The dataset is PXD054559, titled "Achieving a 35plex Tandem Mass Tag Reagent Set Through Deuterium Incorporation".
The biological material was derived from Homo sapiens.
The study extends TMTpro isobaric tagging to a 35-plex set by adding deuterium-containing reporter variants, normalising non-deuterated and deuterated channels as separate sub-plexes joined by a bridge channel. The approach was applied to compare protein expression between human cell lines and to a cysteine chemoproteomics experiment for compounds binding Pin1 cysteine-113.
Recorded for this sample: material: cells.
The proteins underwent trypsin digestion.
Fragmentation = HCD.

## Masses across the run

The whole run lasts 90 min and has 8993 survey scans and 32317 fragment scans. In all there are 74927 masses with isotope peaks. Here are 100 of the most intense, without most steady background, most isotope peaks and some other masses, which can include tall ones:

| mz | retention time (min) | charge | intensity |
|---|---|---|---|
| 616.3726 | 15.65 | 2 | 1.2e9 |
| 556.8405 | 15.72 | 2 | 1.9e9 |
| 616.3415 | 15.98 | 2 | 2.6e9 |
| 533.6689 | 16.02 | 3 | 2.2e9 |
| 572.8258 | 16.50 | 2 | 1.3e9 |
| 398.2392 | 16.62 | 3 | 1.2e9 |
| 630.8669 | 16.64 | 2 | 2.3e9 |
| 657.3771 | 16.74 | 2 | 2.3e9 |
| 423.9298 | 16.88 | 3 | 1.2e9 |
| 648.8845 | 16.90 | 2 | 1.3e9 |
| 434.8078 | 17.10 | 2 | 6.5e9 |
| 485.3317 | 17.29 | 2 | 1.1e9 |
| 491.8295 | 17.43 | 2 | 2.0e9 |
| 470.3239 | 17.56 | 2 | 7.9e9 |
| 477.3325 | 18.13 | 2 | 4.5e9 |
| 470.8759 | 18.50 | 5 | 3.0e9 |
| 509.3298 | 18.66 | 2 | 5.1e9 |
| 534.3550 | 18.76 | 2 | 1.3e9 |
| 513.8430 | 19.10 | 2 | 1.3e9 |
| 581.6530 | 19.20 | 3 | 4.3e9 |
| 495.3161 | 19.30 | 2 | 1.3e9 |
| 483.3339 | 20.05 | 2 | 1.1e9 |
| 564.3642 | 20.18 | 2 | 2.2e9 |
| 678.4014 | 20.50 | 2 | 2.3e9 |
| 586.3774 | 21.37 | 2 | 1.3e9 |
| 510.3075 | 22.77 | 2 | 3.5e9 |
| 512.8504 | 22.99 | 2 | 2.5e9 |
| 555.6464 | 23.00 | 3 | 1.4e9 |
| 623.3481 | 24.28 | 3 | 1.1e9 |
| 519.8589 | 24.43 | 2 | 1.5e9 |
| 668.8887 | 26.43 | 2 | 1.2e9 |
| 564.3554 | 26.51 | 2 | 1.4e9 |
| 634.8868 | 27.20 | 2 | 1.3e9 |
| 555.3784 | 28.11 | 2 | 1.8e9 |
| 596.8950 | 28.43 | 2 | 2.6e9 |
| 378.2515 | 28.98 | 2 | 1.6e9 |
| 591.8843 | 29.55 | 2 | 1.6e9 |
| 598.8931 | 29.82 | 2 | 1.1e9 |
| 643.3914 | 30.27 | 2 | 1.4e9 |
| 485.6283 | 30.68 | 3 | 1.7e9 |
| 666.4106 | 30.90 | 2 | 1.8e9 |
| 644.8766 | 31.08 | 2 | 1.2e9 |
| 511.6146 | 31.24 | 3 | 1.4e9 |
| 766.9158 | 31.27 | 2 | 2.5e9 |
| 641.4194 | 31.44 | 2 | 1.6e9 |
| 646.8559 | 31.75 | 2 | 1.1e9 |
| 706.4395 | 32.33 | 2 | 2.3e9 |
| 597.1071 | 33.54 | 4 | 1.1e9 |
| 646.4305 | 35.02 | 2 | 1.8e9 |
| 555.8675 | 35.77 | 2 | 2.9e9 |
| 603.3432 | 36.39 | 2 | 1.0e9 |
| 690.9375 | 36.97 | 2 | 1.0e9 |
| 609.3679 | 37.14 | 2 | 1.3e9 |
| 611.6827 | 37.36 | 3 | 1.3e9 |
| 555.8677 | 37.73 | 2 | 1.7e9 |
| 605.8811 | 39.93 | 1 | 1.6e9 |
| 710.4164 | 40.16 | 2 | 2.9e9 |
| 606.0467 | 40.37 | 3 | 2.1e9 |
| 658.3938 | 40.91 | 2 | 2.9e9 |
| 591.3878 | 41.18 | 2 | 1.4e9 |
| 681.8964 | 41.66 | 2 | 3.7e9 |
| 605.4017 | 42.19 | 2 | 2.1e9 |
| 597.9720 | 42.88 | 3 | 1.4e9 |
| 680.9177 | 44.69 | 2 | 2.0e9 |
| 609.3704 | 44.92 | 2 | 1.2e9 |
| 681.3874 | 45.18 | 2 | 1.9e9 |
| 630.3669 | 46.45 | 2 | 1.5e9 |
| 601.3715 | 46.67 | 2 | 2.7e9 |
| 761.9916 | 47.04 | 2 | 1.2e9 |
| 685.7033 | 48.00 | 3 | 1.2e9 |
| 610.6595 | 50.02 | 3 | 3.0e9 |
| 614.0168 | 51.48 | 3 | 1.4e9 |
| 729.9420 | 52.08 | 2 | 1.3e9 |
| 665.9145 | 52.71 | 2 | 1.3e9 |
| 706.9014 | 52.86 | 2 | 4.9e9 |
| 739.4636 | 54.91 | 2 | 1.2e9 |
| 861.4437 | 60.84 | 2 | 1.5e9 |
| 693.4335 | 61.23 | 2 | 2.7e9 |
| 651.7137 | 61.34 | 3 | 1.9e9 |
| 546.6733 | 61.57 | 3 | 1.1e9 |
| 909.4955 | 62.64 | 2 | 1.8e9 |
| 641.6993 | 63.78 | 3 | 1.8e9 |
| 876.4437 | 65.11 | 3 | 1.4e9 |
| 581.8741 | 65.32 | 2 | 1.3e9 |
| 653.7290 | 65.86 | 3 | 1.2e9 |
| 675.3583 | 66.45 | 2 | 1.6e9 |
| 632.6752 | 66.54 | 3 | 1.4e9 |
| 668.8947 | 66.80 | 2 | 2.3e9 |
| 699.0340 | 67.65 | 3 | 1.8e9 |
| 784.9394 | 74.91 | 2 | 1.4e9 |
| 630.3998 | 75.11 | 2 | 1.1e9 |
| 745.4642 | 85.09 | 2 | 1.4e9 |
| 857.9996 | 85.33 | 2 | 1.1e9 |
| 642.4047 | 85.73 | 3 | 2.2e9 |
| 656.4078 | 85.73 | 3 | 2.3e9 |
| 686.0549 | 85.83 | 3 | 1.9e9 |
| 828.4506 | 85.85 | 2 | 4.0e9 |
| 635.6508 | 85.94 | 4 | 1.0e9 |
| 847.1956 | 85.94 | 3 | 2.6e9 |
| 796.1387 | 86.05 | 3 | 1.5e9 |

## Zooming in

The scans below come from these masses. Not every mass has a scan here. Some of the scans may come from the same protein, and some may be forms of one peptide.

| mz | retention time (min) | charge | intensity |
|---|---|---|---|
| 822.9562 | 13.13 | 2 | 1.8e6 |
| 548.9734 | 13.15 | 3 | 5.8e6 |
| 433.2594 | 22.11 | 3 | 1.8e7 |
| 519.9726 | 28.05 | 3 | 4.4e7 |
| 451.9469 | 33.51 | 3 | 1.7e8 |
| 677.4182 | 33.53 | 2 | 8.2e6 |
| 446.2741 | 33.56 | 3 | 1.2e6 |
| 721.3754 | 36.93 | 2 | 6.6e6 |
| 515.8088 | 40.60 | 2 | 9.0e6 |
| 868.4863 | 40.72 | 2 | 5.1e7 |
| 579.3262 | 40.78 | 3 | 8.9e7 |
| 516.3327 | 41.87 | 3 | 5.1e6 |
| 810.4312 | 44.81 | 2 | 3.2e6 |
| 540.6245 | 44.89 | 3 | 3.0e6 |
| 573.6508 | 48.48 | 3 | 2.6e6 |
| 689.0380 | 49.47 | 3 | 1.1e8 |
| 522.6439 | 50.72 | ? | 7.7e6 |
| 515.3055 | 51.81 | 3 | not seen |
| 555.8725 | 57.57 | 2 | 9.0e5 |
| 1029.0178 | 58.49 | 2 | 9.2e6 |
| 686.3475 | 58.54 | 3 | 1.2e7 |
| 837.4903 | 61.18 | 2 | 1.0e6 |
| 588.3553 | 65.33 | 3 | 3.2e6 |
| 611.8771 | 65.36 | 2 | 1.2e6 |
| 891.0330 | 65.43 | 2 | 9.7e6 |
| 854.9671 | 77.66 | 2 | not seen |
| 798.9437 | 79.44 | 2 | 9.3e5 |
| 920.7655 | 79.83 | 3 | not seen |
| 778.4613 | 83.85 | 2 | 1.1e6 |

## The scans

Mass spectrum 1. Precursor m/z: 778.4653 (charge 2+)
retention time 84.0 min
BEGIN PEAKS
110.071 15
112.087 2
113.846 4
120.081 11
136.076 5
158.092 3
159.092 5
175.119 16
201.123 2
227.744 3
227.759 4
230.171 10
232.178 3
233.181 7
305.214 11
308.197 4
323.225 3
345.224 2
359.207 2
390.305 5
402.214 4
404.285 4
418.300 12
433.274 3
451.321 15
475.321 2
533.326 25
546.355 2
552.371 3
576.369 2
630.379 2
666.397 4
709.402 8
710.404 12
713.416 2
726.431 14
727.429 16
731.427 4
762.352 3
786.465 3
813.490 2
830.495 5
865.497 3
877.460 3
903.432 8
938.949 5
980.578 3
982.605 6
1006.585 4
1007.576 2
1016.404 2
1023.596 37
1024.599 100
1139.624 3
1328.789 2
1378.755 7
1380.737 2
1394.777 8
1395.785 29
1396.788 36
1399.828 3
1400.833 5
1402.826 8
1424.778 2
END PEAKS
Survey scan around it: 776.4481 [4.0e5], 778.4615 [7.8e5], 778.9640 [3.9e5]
Sequences that fit:
#1 [TMTpro]-LDPTVPPLPFR - 98%
Assignments: 1024.599 [b7] | 1023.596 [y9] | 533.326 [b2] | 175.119 [y1] | 726.431 [y6] | 418.300 [b1] | 120.081 [immonium F] | 305.214 [whole tag] | 709.402 [y6-NH3] | 390.305 [a1] | 830.495 [b5] | 731.427 [b4] | 402.214 [y3-NH3] | 1006.585 [b7-H2O] | 308.197 [PPL internal] | 158.092 [y1-NH3] | 112.087 [immonium R-NH3] | 201.123 [TV internal] | 713.416 [b4-H2O] | 630.379 [b3]

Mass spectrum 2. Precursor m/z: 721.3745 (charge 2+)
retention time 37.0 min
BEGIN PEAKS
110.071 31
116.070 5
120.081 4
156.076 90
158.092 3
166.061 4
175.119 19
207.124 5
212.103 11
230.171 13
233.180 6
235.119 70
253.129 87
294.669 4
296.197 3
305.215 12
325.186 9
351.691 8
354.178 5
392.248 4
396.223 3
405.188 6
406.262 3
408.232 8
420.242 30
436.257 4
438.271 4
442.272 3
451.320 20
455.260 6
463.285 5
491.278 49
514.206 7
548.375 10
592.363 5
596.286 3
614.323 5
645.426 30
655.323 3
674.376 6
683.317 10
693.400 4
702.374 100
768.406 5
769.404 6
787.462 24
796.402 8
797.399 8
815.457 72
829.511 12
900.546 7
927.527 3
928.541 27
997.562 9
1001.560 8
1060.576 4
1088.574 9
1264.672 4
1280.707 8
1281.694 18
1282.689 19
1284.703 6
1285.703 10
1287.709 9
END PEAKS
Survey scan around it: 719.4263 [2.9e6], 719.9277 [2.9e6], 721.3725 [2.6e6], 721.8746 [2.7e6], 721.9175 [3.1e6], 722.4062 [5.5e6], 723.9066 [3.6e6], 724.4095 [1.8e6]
Sequences that fit:
#1 [TMTpro]-DAPNLIC[Carbamidomethyl]TPH - 99%
Assignments: 702.374 [b4] | 156.076 [y1] | 253.129 [y2] | 815.457 [b5] | 235.119 [y2-H2O] | 491.278 [b2] | 110.071 [immonium H] | 420.242 [b1] | 928.541 [b6] | 787.462 [a5] | 305.215 [whole tag] | 212.103 [PN internal] | 325.186 [PNL internal] | 1088.574 [b7] | 900.546 [a6] | 514.206 [y4] | 674.376 [a4] | 463.285 [a2] | 354.178 [y3] | 392.248 [a1] | 1060.576 [a7] | 438.271 [PNLI internal] | 396.223 [APNL internal]

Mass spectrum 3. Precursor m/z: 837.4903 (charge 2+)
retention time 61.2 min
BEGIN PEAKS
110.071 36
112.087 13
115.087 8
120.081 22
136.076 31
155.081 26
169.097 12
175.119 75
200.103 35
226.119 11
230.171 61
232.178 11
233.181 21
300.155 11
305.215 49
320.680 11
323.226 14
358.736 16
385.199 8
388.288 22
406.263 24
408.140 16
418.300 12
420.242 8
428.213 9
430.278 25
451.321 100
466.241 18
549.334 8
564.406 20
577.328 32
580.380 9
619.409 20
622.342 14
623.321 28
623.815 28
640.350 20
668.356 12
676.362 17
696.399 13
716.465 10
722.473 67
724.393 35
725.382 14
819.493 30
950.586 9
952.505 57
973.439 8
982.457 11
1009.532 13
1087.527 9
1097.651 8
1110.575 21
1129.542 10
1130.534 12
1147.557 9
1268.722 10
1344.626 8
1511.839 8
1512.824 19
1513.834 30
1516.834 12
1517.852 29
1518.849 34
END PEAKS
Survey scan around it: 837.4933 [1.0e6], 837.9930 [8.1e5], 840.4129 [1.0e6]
Sequences that fit:
#1 [TMTpro]-TGNFLDGTLK[TMTpro] - 99%
Assignments: 451.321 [y1] | 722.473 [y4] | 952.505 [b6] | 305.215 [whole tag] | 724.393 [b4] | 577.328 [b3] | 819.493 [y5-H2O] | 406.263 [b1] | 120.081 [immonium F] | 1110.575 [b8] | 564.406 [y2] | 1009.532 [b7] | 696.399 [a4] | 1268.722 [y9] | 950.586 [y6] | 549.334 [y7++] | 1097.651 [y7]

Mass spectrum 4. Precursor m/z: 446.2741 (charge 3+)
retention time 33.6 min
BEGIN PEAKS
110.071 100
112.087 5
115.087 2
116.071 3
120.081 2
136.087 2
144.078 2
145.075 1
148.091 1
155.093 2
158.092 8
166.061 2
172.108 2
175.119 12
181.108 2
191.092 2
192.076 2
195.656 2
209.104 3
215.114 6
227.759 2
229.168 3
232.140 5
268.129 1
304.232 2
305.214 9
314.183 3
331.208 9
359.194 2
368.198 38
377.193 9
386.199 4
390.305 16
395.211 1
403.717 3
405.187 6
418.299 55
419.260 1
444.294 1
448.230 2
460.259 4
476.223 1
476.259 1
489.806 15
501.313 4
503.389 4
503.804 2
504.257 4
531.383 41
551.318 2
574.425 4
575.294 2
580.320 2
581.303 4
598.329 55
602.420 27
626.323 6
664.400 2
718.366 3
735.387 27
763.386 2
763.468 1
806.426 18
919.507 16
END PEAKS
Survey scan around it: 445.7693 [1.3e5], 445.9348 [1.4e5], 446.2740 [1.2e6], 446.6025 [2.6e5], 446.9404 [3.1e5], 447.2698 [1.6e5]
Sequences that fit:
#1 [TMTpro]-ILAHN[Ammonia-loss]GLVGR - 75%
Assignments: 110.071 [immonium H] | 418.299 [b1] | 598.329 [y6] | 531.383 [b2] | 368.198 [y7++] | 735.387 [y7] | 602.420 [b3] | 806.426 [y8] | 390.305 [a1] | 919.507 [y9] | 175.119 [y1] | 331.208 [y3] | 305.214 [whole tag] | 158.092 [y1-NH3] | 405.187 [HN[Ammonia-loss]GL internal] | 215.114 [y2-NH3] | 232.140 [y2] | 112.087 [immonium R-NH3] | 581.303 [y6-NH3] | 501.313 [y5] | 503.389 [a2] | 574.425 [a3] | 460.259 [y9++] | 403.717 [y8++] | 718.366 [y7-NH3] | 209.104 [AH internal] | 314.183 [y3-NH3] | 503.804 [b7++] | 181.108 [AH-CO internal] | 444.294 [y4] | 268.129 [N[Ammonia-loss]GL internal]

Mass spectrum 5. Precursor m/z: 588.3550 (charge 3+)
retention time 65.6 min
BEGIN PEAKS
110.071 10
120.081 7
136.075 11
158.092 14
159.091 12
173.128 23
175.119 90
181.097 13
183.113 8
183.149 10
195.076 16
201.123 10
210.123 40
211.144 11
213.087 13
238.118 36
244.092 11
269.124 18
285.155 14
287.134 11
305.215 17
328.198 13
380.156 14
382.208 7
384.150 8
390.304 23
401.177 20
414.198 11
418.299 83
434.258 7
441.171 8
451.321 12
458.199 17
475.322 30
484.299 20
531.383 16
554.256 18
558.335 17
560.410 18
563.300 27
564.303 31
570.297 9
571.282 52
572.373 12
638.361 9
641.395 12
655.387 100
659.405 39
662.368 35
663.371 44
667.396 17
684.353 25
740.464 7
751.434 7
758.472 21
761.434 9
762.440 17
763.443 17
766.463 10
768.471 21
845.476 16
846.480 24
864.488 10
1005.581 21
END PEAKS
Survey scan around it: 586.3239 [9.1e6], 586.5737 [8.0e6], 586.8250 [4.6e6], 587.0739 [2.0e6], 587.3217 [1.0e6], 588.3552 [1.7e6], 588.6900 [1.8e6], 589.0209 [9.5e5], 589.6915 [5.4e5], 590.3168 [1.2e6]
Sequences that fit:
#1 [TMTpro]-LPGSVGT[Dehydrated]PLPGVQVR - 85%
Assignments: 655.387 [y6] | 175.119 [y1] | 418.299 [b1] | 659.405 [b4] | 238.118 [GT[Dehydrated]P internal] | 390.304 [a1] | 1005.581 [y10] | 758.472 [b5] | 768.471 [y7] | 305.215 [whole tag] | 558.335 [y5] | 285.155 [GVQ internal] | 158.092 [y1-NH3] | 328.198 [y6++] | 572.373 [b3] | 641.395 [b4-H2O] | 638.361 [y6-NH3] | 382.208 [PGVQ internal] | 740.464 [b5-H2O]

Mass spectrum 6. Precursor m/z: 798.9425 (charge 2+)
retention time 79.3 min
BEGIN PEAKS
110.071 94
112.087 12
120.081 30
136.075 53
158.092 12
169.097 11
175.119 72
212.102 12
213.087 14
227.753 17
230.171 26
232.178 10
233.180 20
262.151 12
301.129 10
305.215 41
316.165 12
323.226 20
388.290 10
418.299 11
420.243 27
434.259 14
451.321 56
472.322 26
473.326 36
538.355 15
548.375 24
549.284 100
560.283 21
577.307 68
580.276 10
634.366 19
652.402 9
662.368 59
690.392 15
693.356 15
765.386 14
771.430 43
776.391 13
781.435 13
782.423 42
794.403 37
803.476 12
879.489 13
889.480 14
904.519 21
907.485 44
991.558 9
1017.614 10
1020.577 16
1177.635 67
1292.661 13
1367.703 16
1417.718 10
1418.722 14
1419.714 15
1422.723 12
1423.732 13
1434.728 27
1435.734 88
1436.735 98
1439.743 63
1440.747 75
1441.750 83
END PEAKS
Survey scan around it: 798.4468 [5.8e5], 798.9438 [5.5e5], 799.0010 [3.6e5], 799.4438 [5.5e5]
Sequences that fit:
#1 [TMTpro]-DC[Carbamidomethyl]LTLIPAFSR - 99%
Assignments: 175.119 [y1] | 577.307 [y5] | 1177.635 [y10] | 907.485 [b5] | 305.215 [whole tag] | 794.403 [b4] | 120.081 [immonium F] | 420.243 [b1] | 904.519 [y8] | 560.283 [y5-NH3] | 1020.577 [b6] | 690.392 [y6] | 693.356 [b3] | 889.480 [b5-H2O] | 879.489 [a5] | 776.391 [b4-H2O] | 316.165 [PAF internal] | 112.087 [immonium R-NH3] | 262.151 [y2] | 803.476 [y7] | 158.092 [y1-NH3] | 580.276 [b2] | 1017.614 [y9]

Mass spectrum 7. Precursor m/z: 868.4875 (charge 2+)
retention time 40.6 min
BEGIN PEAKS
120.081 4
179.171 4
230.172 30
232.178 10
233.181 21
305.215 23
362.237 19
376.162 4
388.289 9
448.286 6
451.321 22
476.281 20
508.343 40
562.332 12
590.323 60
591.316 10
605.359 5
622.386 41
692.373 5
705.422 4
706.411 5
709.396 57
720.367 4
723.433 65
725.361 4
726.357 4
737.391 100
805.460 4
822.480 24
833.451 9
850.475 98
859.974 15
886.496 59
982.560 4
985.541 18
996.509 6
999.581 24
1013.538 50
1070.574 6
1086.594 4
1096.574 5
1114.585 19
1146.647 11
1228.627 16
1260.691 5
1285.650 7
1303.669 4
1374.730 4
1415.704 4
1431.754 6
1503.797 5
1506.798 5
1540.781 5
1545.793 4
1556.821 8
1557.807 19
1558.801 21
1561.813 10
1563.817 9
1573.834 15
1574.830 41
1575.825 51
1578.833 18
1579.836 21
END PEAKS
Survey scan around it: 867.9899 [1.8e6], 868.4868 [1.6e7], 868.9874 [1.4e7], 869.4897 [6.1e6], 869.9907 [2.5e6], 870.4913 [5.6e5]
Sequences that fit:
#1 [TMTpro]-GNNFLYTNGK[TMTpro] - 99%
Assignments: 737.391 [b4] | 850.475 [b5] | 723.433 [y4] | 590.323 [b3] | 886.496 [y5] | 709.396 [a4] | 1013.538 [b6] | 622.386 [y3] | 508.343 [y2] | 822.480 [a5] | 999.581 [y6] | 305.215 [whole tag] | 451.321 [y1] | 476.281 [b2] | 362.237 [b1] | 1114.585 [b7] | 985.541 [a6] | 1228.627 [b8] | 859.974 [prec-NH3++] | 562.332 [a3] | 1146.647 [y7] | 833.451 [b5-NH3] | 1285.650 [b9] | 448.286 [a2] | 996.509 [b6-NH3] | 1096.574 [b7-H2O] | 1260.691 [y8] | 605.359 [y3-NH3] | 706.411 [y4-NH3] | 705.422 [y4-H2O] | 120.081 [immonium F] | 720.367 [b4-NH3] | 982.560 [y6-NH3] | 1086.594 [a7] | 376.162 [NNF internal] | 1374.730 [y9]

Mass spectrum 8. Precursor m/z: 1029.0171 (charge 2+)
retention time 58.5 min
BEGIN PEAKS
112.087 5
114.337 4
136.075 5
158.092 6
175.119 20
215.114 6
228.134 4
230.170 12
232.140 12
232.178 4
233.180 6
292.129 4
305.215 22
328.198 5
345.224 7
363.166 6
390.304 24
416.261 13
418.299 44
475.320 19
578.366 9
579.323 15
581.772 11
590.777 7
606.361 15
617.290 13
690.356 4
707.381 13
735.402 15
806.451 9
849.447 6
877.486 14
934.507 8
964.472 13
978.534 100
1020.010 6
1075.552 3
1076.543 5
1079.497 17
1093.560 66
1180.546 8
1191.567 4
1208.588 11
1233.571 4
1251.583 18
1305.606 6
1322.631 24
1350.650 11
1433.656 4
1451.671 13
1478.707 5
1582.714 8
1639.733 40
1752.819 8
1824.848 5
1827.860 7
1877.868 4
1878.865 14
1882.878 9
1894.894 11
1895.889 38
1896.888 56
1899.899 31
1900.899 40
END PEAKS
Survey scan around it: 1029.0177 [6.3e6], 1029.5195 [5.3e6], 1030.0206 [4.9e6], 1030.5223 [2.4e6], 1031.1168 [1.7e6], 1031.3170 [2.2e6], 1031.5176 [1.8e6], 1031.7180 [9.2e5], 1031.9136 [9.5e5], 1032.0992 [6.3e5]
Sequences that fit:
#1 [TMTpro]-LGMENDDTAVQYAIGR - 99%
Assignments: 978.534 [y9] | 1093.560 [y10] | 418.299 [b1] | 1639.733 [y15] | 390.304 [a1] | 1322.631 [y12] | 305.215 [whole tag] | 175.119 [y1] | 475.320 [b2] | 1251.583 [b9] | 1079.497 [b7] | 735.402 [b4] | 606.361 [b3] | 579.323 [y5] | 877.486 [y8] | 416.261 [y4] | 707.381 [y6] | 1451.671 [y13] | 964.472 [b6] | 232.140 [y2] | 1350.650 [b10] | 1208.588 [y11] | 806.451 [y7] | 578.366 [a3] | 1180.546 [b8] | 1582.714 [y14] | 345.224 [y3] | 215.114 [y2-NH3] | 849.447 [b5] | 158.092 [y1-NH3] | 1305.606 [y12-NH3] | 1020.010 [prec-H2O++] | 363.166 [QYA internal] | 112.087 [immonium R-NH3] | 1076.543 [y10-NH3] | 136.075 [immonium Y] | 328.198 [y3-NH3] | 1478.707 [b11] | 1233.571 [b9-H2O] | 1433.656 [y13-H2O] | 292.129 [QY internal] | 1191.567 [y11-NH3] | 690.356 [y6-NH3] | 228.134 [VQ internal] | 1075.552 [y10-H2O]

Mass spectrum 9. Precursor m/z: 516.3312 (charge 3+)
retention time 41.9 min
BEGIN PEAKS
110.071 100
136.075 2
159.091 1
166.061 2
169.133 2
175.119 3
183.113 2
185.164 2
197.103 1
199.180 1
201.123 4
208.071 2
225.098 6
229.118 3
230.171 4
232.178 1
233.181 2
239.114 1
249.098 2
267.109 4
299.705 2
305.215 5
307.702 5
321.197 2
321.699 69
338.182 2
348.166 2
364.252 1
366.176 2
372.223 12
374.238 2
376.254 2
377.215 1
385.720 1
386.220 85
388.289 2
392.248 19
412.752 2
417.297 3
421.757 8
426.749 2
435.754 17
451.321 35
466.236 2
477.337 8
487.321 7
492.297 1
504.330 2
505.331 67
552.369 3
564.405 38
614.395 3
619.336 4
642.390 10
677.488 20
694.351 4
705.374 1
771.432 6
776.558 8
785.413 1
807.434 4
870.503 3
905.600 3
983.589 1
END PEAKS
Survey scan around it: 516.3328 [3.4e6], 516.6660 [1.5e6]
Sequences that fit:
#1 [TMTpro]-SIHEVILK[TMTpro] - 99%
Assignments: 110.071 [immonium H] | 386.220 [b4++] | 321.699 [b3++] | 505.331 [b2] | 564.405 [y2] | 451.321 [y1] | 677.488 [y3] | 392.248 [b1] | 435.754 [b5++] | 642.390 [b3] | 477.337 [a2] | 776.558 [y4] | 487.321 [b2-H2O] | 771.432 [b4] | 305.215 [whole tag] | 267.109 [HE internal] | 201.123 [EV-CO internal] | 614.395 [a3] | 905.600 [y5] | 229.118 [EV internal] | 870.503 [b5] | 249.098 [HE-H2O internal] | 426.749 [b5-H2O++] | 348.166 [HEV-H2O internal] | 366.176 [HEV internal] | 377.215 [b4-H2O++] | 983.589 [b6] | 364.252 [a1] | 492.297 [b6++] | 239.114 [HE-CO internal]

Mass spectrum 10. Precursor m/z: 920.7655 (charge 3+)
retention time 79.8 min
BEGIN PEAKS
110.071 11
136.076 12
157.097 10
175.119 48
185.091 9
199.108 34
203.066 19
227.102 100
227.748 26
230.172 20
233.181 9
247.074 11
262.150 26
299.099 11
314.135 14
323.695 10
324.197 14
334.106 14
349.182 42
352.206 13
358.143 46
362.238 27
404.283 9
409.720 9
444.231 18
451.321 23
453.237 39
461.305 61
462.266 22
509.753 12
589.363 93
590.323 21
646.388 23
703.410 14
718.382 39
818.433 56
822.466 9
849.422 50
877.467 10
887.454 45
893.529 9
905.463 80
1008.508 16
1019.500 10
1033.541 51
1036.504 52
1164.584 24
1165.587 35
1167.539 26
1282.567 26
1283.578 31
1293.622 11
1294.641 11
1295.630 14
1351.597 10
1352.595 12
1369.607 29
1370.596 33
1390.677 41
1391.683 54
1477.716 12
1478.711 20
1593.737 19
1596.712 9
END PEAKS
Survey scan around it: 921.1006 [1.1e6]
Sequences that fit:
#1 [TMTpro]-GVQGGDSMMDSPEMIAMQQLSSR as its M+1 isotope - 99%
Assignments: 227.102 [PE internal] | 589.363 [b3] | 905.463 [b7] | 461.305 [b2] | 818.433 [b6] | 1391.683 [y12 isotope] | 1036.504 [b8] | 1033.541 [y9] | 849.422 [y7] | 175.119 [y1] | 358.143 [PEM internal] | 887.454 [b7-H2O] | 349.182 [y3] | 1390.677 [y12] | 718.382 [y6] | 1165.587 [y10 isotope] | 199.108 [PE-CO internal] | 1283.578 [b10 isotope] | 1369.607 [b11] | 362.238 [b1] | 1282.567 [b10] | 262.150 [y2] | 1167.539 [b9] | 1164.584 [y10] | 646.388 [b4] | 462.266 [y4] | 590.323 [y5] | 1478.711 [y13 isotope] | 203.066 [DS internal] | 1008.508 [a8] | 703.410 [b5] | 314.135 [SPE internal] | 334.106 [DSM internal] | 1477.716 [y13] | 1352.595 [b11-NH3] | 1293.622 [y11] | 247.074 [MD internal] | 1351.597 [b11-H2O] | 157.097 [SP-CO internal] | 877.467 [a7] | 185.091 [SP internal]

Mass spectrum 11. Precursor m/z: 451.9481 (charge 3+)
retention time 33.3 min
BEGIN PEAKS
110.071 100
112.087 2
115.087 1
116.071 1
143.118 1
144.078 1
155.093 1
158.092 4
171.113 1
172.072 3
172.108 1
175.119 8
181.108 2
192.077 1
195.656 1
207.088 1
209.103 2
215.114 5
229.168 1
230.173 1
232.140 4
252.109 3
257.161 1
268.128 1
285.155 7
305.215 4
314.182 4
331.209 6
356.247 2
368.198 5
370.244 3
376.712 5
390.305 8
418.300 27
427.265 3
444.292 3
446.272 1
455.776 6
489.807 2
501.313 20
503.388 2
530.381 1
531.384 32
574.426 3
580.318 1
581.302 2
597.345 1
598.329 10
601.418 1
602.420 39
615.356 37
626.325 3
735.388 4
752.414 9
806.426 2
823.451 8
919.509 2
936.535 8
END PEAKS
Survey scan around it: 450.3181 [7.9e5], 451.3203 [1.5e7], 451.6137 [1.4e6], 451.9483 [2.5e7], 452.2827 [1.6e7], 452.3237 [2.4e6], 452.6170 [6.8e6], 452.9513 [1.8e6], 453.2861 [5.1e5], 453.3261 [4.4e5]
Sequences that fit:
#1 [TMTpro]-ILAHNGLVGR - 99%
Assignments: 110.071 [immonium H] | 602.420 [b3] | 615.356 [y6] | 531.384 [b2] | 418.300 [b1] | 501.313 [y5] | 598.329 [y6-NH3] | 752.414 [y7] | 390.305 [a1] | 823.451 [y8] | 175.119 [y1] | 936.535 [y9] | 285.155 [NGL internal] | 331.209 [y3] | 455.776 [b6++] | 376.712 [y7++] | 215.114 [y2-NH3] | 368.198 [y7-NH3++] | 158.092 [y1-NH3] | 314.182 [y3-NH3] | 305.215 [whole tag] | 735.388 [y7-NH3] | 232.140 [y2] | 252.109 [HN internal] | 172.072 [NG internal] | 574.426 [a3] | 427.265 [b5++] | 444.292 [y4] | 370.244 [b4++] | 806.426 [y8-NH3] | 209.103 [AH internal] | 919.509 [y9-NH3] | 181.108 [AH-CO internal] | 503.388 [a2] | 112.087 [immonium R-NH3] | 144.078 [NG-CO internal] | 446.272 [prec-NH3+++] | 171.113 [GL internal] | 143.118 [GL-CO internal]

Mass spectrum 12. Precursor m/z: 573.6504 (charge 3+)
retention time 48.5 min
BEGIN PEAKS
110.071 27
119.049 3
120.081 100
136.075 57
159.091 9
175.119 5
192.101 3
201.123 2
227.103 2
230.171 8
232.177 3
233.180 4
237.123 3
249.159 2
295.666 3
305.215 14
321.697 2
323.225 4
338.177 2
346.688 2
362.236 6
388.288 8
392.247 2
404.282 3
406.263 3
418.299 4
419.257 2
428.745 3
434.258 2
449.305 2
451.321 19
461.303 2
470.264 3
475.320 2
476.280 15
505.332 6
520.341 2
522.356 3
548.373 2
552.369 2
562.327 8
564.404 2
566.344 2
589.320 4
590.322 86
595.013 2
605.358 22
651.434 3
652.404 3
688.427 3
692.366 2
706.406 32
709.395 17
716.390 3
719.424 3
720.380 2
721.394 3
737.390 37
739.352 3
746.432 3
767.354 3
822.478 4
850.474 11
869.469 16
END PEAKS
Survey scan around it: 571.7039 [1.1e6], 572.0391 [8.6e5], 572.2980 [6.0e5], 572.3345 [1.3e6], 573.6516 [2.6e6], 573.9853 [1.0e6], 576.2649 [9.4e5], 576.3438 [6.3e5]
Against scan 7, this peptide measures about 17.03 Da lighter. Recurring here: that scan's b1, b2, b3, b4, b5 and y1. Shifted by that mass: scan 7's y3 to 605.358, y4 to 706.406, y5 to 869.469.
Sequences that fit:
#1 [TMTpro]-GNNFLYTN[Ammonia-loss]GK[TMTpro] - 75%
Assignments: 120.081 [immonium F] | 590.322 [b3] | 136.075 [immonium Y] | 737.390 [b4] | 706.406 [y4] | 605.358 [y3] | 451.321 [y1] | 709.395 [a4] | 869.469 [y5] | 476.280 [b2] | 305.215 [whole tag] | 850.474 [b5] | 562.327 [a3] | 362.236 [b1] | 822.478 [a5]

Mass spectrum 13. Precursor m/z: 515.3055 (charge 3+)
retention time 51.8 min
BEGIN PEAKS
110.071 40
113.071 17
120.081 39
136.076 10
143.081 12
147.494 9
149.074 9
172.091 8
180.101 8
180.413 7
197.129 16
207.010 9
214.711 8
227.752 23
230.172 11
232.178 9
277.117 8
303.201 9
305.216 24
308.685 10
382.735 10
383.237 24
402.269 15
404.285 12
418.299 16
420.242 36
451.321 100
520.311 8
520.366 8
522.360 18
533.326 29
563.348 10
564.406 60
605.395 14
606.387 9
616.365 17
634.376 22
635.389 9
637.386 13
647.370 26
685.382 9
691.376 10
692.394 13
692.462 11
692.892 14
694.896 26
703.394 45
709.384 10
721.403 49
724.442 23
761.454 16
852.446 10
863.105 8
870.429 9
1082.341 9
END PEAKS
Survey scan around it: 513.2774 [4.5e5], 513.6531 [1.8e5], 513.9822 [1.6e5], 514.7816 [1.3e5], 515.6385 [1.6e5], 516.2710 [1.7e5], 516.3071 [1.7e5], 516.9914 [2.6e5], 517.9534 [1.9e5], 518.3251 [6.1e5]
Sequences that fit:
#1 [TMTpro]-DLTSMQLK[TMTpro] - 50%
#2 [TMTpro]-DLTSMQIK[TMTpro] - 50%
Mass alone cannot separate the I and L versions.
Assignments, assuming the first: 451.321 [y1] | 564.406 [y2] | 721.403 [b4] | 703.394 [b4-H2O] | 420.242 [b1] | 533.326 [b2] | 305.216 [whole tag] | 634.376 [b3] | 616.365 [b3-H2O] | 692.462 [y3] | 852.446 [b5]

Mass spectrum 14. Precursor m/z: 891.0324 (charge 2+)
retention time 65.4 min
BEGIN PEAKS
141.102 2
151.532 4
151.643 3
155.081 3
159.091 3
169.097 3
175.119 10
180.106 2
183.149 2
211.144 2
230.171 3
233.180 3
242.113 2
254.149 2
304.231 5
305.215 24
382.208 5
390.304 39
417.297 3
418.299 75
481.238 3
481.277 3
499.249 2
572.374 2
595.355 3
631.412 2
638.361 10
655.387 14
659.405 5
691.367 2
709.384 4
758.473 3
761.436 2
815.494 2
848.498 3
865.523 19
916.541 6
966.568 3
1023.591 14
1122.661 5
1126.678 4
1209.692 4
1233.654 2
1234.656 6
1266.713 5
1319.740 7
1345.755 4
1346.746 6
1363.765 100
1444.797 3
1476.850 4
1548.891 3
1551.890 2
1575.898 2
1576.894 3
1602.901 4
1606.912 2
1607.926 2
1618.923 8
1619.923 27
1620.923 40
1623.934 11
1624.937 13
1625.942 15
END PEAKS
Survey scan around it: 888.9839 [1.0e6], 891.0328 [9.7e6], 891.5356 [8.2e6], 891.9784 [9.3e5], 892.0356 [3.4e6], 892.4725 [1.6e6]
Against scan 5, the neutral mass is about 18.01 Da heavier. Recurring here: that scan's b1, b3, b4, b5, y1 and y6. Shifted by that mass: scan 5's y10 to 1023.591.
Sequences that fit:
#1 [TMTpro]-LPGSVGTPLPGVQVR - 99%
Assignments: 1363.765 [y14] | 418.299 [b1] | 390.304 [a1] | 305.215 [whole tag] | 865.523 [y8] | 1023.591 [y10] | 655.387 [y6] | 175.119 [y1] | 638.361 [y6-NH3] | 1346.746 [y14-NH3] | 916.541 [b7] | 382.208 [PGVQ internal] | 1266.713 [y13] | 659.405 [b4] | 1122.661 [y11] | 1209.692 [y12] | 1345.755 [y14-H2O] | 1126.678 [b9] | 848.498 [y8-NH3] | 481.277 [PGVQV internal] | 966.568 [y9] | 155.081 [PG internal] | 758.473 [b5] | 242.113 [PGS internal] | 572.374 [b3] | 254.149 [PGV internal] | 815.494 [b6] | 183.149 [PL-CO internal] | 499.249 [PGSVGT internal] | 211.144 [PL internal] | 631.412 [a4]

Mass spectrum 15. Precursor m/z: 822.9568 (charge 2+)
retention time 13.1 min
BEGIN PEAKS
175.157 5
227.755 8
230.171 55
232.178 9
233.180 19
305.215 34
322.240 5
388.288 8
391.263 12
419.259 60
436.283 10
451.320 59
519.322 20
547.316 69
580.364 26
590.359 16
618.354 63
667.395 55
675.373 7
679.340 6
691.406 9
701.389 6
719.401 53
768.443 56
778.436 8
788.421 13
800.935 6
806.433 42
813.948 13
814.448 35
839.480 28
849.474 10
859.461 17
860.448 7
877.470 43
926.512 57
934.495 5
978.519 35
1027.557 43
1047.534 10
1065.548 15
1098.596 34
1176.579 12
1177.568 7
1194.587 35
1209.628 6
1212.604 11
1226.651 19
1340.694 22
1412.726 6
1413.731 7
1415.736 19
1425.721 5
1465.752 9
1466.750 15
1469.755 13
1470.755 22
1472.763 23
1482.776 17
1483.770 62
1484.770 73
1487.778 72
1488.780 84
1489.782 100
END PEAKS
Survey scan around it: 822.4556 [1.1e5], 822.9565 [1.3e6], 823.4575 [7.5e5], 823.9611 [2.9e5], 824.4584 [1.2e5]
Sequences that fit:
#1 [TMTpro]-NQATSATSEK[TMTpro] - 99%
Assignments: 547.316 [b2] | 618.354 [b3] | 419.259 [b1] | 451.320 [y1] | 926.512 [y6] | 768.443 [y4] | 667.395 [y3] | 719.401 [b4] | 877.470 [b6] | 1027.557 [y7] | 806.433 [b5] | 814.448 [prec-NH3++] | 1194.587 [b9] | 978.519 [b7] | 305.215 [whole tag] | 1098.596 [y8] | 839.480 [y5] | 580.364 [y2] | 519.322 [a2] | 1226.651 [y9] | 859.461 [b6-H2O] | 590.359 [a3] | 1065.548 [b8] | 788.421 [b5-H2O] | 813.948 [prec-H2O++] | 391.263 [a1] | 1176.579 [b9-H2O] | 1047.534 [b8-H2O] | 849.474 [a6] | 691.406 [a4] | 778.436 [a5] | 1177.568 [b9-NH3] | 860.448 [b6-NH3] | 1209.628 [y9-NH3] | 701.389 [b4-H2O]

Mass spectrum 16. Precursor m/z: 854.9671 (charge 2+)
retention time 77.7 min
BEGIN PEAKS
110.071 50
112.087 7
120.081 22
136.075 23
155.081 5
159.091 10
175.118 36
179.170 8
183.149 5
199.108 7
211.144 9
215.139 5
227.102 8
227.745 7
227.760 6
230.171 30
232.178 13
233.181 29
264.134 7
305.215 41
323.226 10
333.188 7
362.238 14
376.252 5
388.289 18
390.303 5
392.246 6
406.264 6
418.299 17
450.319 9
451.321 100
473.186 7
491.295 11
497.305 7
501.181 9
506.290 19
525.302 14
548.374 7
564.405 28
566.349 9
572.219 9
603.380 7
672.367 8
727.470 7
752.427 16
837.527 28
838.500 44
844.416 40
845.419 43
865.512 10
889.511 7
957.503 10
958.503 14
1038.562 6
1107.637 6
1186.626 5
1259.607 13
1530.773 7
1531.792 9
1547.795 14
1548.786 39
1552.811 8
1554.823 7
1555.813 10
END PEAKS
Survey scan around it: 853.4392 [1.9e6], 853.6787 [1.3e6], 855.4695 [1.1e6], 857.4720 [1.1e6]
Sequences that fit:
#1 [TMTpro]-GYFGDIWDK[TMTpro] - 99%
Assignments: 451.321 [y1] | 845.419 [b5 isotope] | 305.215 [whole tag] | 844.416 [b5] | 136.075 [immonium Y] | 120.081 [immonium F] | 752.427 [y3] | 525.302 [b2] | 362.238 [b1] | 957.503 [b6] | 865.512 [y4] | 159.091 [immonium W] | 566.349 [y2] | 672.367 [b3] | 497.305 [a2]

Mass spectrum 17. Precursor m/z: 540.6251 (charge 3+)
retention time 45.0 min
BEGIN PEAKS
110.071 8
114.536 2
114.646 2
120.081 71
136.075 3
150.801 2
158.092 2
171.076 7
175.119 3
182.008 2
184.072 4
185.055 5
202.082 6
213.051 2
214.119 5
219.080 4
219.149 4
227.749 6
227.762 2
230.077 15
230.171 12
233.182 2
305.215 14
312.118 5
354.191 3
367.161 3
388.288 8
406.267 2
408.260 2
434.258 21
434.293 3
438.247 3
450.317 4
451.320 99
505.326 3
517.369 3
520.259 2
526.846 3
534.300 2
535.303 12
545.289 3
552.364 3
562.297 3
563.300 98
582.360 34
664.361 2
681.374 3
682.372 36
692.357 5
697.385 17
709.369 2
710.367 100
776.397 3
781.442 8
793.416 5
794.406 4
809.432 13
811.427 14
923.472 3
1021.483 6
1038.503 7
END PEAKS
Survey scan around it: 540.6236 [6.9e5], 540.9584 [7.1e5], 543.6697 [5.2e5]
Sequences that fit:
#1 [TMTpro]-EEFVNDMK[TMTpro] - 99%
Assignments: 710.367 [b3] | 451.320 [y1] | 563.300 [b2] | 120.081 [immonium F] | 682.372 [a3] | 582.360 [y2] | 434.258 [b1] | 697.385 [y3] | 230.077 [ND internal] | 305.215 [whole tag] | 811.427 [y4] | 809.432 [b4] | 535.303 [a2] | 781.442 [a4] | 1038.503 [b6] | 202.082 [ND-CO internal] | 1021.483 [b6-NH3] | 692.357 [b3-H2O] | 214.119 [VN internal] | 793.416 [y4-H2O] | 794.406 [y4-NH3] | 545.289 [b2-H2O] | 434.293 [y1-NH3] | 923.472 [b5] | 406.267 [a1]

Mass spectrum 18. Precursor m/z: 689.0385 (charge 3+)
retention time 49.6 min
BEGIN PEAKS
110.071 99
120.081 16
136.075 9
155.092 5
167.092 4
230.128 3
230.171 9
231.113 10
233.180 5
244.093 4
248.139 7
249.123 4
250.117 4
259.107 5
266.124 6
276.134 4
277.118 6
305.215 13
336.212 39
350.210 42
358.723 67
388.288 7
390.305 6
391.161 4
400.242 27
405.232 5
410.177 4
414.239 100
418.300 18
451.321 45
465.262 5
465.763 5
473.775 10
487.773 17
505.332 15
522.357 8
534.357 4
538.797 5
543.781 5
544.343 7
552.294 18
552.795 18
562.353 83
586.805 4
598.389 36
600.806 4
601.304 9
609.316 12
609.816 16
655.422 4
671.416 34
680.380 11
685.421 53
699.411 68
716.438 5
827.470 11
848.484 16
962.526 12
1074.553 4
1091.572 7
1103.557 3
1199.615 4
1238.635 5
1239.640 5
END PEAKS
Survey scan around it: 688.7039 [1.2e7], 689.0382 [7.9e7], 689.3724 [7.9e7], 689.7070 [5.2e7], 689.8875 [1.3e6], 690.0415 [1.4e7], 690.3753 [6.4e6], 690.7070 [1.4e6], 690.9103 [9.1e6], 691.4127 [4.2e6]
Sequences that fit:
#1 [TMTpro]-LSGHQFENYSFK[TMTpro] - 99%
Assignments: 414.239 [b5++] | 110.071 [immonium H] | 562.353 [b3] | 699.411 [b4] | 685.421 [y3] | 451.321 [y1] | 350.210 [b4++] | 598.389 [y2] | 671.416 [a4] | 552.795 [b7++ isotope] | 552.294 [b7++] | 418.300 [b1] | 487.773 [b6++] | 120.081 [immonium F] | 848.484 [y4] | 609.816 [b8++ isotope] | 505.332 [b2] | 305.215 [whole tag] | 962.526 [y5] | 609.316 [b8++] | 827.470 [b5] | 136.075 [immonium Y] | 248.139 [QF-CO internal] | 544.343 [b3-H2O] | 1091.572 [y6] | 277.118 [FE internal] | 390.305 [a1] | 266.124 [HQ internal] | 1239.640 [y7 isotope] | 259.107 [FE-H2O internal] | 543.781 [b7-NH3++] | 1238.635 [y7] | 405.232 [b5-H2O++] | 410.177 [SGHQ internal] | 276.134 [QF internal] | 1074.553 [y6-NH3] | 391.161 [FEN internal] | 600.806 [b8-NH3++] | 244.093 [EN internal] | 534.357 [a3] | 249.123 [FE-CO internal] | 1199.615 [b8-H2O]

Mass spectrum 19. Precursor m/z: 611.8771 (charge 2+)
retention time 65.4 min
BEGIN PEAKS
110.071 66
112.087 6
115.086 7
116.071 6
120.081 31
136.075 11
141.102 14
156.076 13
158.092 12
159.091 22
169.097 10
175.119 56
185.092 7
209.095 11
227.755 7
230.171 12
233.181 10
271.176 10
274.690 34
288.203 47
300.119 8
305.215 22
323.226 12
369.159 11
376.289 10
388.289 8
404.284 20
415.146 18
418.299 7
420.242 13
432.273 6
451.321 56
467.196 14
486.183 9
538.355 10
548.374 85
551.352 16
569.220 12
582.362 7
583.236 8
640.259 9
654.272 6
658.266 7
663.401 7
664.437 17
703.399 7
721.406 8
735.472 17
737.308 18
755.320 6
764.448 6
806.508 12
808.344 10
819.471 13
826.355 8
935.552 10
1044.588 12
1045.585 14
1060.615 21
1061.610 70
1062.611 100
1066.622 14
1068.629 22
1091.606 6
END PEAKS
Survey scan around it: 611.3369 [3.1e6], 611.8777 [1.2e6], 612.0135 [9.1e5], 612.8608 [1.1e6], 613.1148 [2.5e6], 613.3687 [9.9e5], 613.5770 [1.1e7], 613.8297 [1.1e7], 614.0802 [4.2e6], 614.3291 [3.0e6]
Sequences that fit:
#1 [TMTpro]-VFLAAELR - 99%
Assignments: 175.119 [y1] | 288.203 [y2] | 120.081 [immonium F] | 305.215 [whole tag] | 404.284 [b1] | 735.472 [b4] | 664.437 [b3] | 551.352 [b2] | 819.471 [y7] | 158.092 [y1-NH3] | 806.508 [b5] | 271.176 [y2-NH3] | 376.289 [a1] | 935.552 [b6] | 112.087 [immonium R-NH3]

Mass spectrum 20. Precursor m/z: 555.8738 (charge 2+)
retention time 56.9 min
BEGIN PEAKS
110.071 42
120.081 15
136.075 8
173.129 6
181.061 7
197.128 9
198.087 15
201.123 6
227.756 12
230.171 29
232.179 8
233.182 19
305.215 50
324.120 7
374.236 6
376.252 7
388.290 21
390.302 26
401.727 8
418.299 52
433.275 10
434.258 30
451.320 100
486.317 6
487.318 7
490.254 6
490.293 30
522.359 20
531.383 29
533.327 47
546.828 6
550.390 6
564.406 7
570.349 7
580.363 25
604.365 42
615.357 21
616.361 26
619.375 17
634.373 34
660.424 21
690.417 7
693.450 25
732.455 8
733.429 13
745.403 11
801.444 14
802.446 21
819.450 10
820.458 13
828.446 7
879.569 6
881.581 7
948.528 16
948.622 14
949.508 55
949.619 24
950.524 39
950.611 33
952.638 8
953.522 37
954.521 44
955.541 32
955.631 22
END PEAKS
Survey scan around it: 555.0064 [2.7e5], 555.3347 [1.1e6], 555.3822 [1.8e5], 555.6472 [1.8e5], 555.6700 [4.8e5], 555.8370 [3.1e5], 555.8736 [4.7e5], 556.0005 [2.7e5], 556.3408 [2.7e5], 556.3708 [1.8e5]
Sequences that fit: not identified

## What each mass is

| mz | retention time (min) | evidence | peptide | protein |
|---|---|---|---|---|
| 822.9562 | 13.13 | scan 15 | [TMTpro]-NQATSATSEK[TMTpro] | CEP170 |
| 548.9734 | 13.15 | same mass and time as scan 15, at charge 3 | [TMTpro]-NQATSATSEK[TMTpro] | CEP170 |
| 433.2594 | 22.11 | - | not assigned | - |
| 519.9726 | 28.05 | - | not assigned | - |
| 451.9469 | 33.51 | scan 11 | [TMTpro]-ILAHNGLVGR | IGF2BP2 |
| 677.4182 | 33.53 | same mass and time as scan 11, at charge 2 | [TMTpro]-ILAHNGLVGR | IGF2BP2 |
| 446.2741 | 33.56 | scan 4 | [TMTpro]-ILAHN[Ammonia-loss]GLVGR (uncertain) | IGF2BP2, if the peptide is right |
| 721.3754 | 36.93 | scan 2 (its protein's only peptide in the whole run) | [TMTpro]-DAPNLIC[Carbamidomethyl]TPH | CTBP1 (or a close relative) (rests on one peptide) |
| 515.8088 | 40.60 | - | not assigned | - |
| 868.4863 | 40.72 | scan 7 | [TMTpro]-GNNFLYTNGK[TMTpro] | WDR1 |
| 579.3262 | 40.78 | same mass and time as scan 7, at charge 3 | [TMTpro]-GNNFLYTNGK[TMTpro] | WDR1 |
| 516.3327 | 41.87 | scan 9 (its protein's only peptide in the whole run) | [TMTpro]-SIHEVILK[TMTpro] | DYM (rests on one peptide) |
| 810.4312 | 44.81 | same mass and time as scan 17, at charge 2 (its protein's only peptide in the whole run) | [TMTpro]-EEFVNDMK[TMTpro] | CECR2 (rests on one peptide) |
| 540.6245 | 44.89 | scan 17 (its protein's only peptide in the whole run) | [TMTpro]-EEFVNDMK[TMTpro] | CECR2 (rests on one peptide) |
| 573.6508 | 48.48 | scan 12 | [TMTpro]-GNNFLYTN[Ammonia-loss]GK[TMTpro] (uncertain) | WDR1, if the peptide is right |
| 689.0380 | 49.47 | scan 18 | [TMTpro]-LSGHQFENYSFK[TMTpro] | IGF2BP2 |
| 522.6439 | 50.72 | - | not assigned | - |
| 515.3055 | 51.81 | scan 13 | [TMTpro]-DLTSMQLK[TMTpro] (I or L uncertain) | ATP9B (or a close relative) |
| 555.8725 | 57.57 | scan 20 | not assigned | - |
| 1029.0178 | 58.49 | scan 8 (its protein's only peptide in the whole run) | [TMTpro]-LGMENDDTAVQYAIGR | CSTF1 (rests on one peptide) |
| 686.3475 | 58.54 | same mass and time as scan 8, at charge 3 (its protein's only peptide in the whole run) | [TMTpro]-LGMENDDTAVQYAIGR | CSTF1 (rests on one peptide) |
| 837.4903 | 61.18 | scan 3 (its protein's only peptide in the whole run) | [TMTpro]-TGNFLDGTLK[TMTpro] | GALM (rests on one peptide) |
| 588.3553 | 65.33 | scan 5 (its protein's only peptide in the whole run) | [TMTpro]-LPGSVGT[Dehydrated]PLPGVQVR | ACSF3 (rests on one peptide) |
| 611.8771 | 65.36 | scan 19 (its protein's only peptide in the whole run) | [TMTpro]-VFLAAELR | TRNP1 (rests on one peptide) |
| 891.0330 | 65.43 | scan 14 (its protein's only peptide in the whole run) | [TMTpro]-LPGSVGTPLPGVQVR | ACSF3 (rests on one peptide) |
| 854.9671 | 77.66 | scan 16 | [TMTpro]-GYFGDIWDK[TMTpro] | FAAH |
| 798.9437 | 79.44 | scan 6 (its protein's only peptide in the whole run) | [TMTpro]-DC[Carbamidomethyl]LTLIPAFSR | NDOR1 (rests on one peptide) |
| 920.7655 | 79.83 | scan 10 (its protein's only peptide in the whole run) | [TMTpro]-GVQGGDSMMDSPEMIAMQQLSSR as its M+1 isotope | CECR2 (rests on one peptide) |
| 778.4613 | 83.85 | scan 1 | [TMTpro]-LDPTVPPLPFR | FAAH |

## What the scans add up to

- Scans 1 and 16: 2 peptides of Fatty-acid amide hydrolase 1 (FAAH, O00519). These scans cover residues 305-315 and 525-533 of its 579 residues.
- Scans 10 and 17: 2 peptides of Chromatin remodeling regulator CECR2 (CECR2, Q9BXF3). These scans cover residues 497-504 and 892-914 of its 1484 residues.
- Scans 11 and 18: 2 peptides of Insulin-like growth factor 2 mRNA-binding protein 2 (IGF2BP2, Q9Y6M1). These scans cover residues 140-151 and 279-288 of its 599 residues. Scan 4 may belong here too.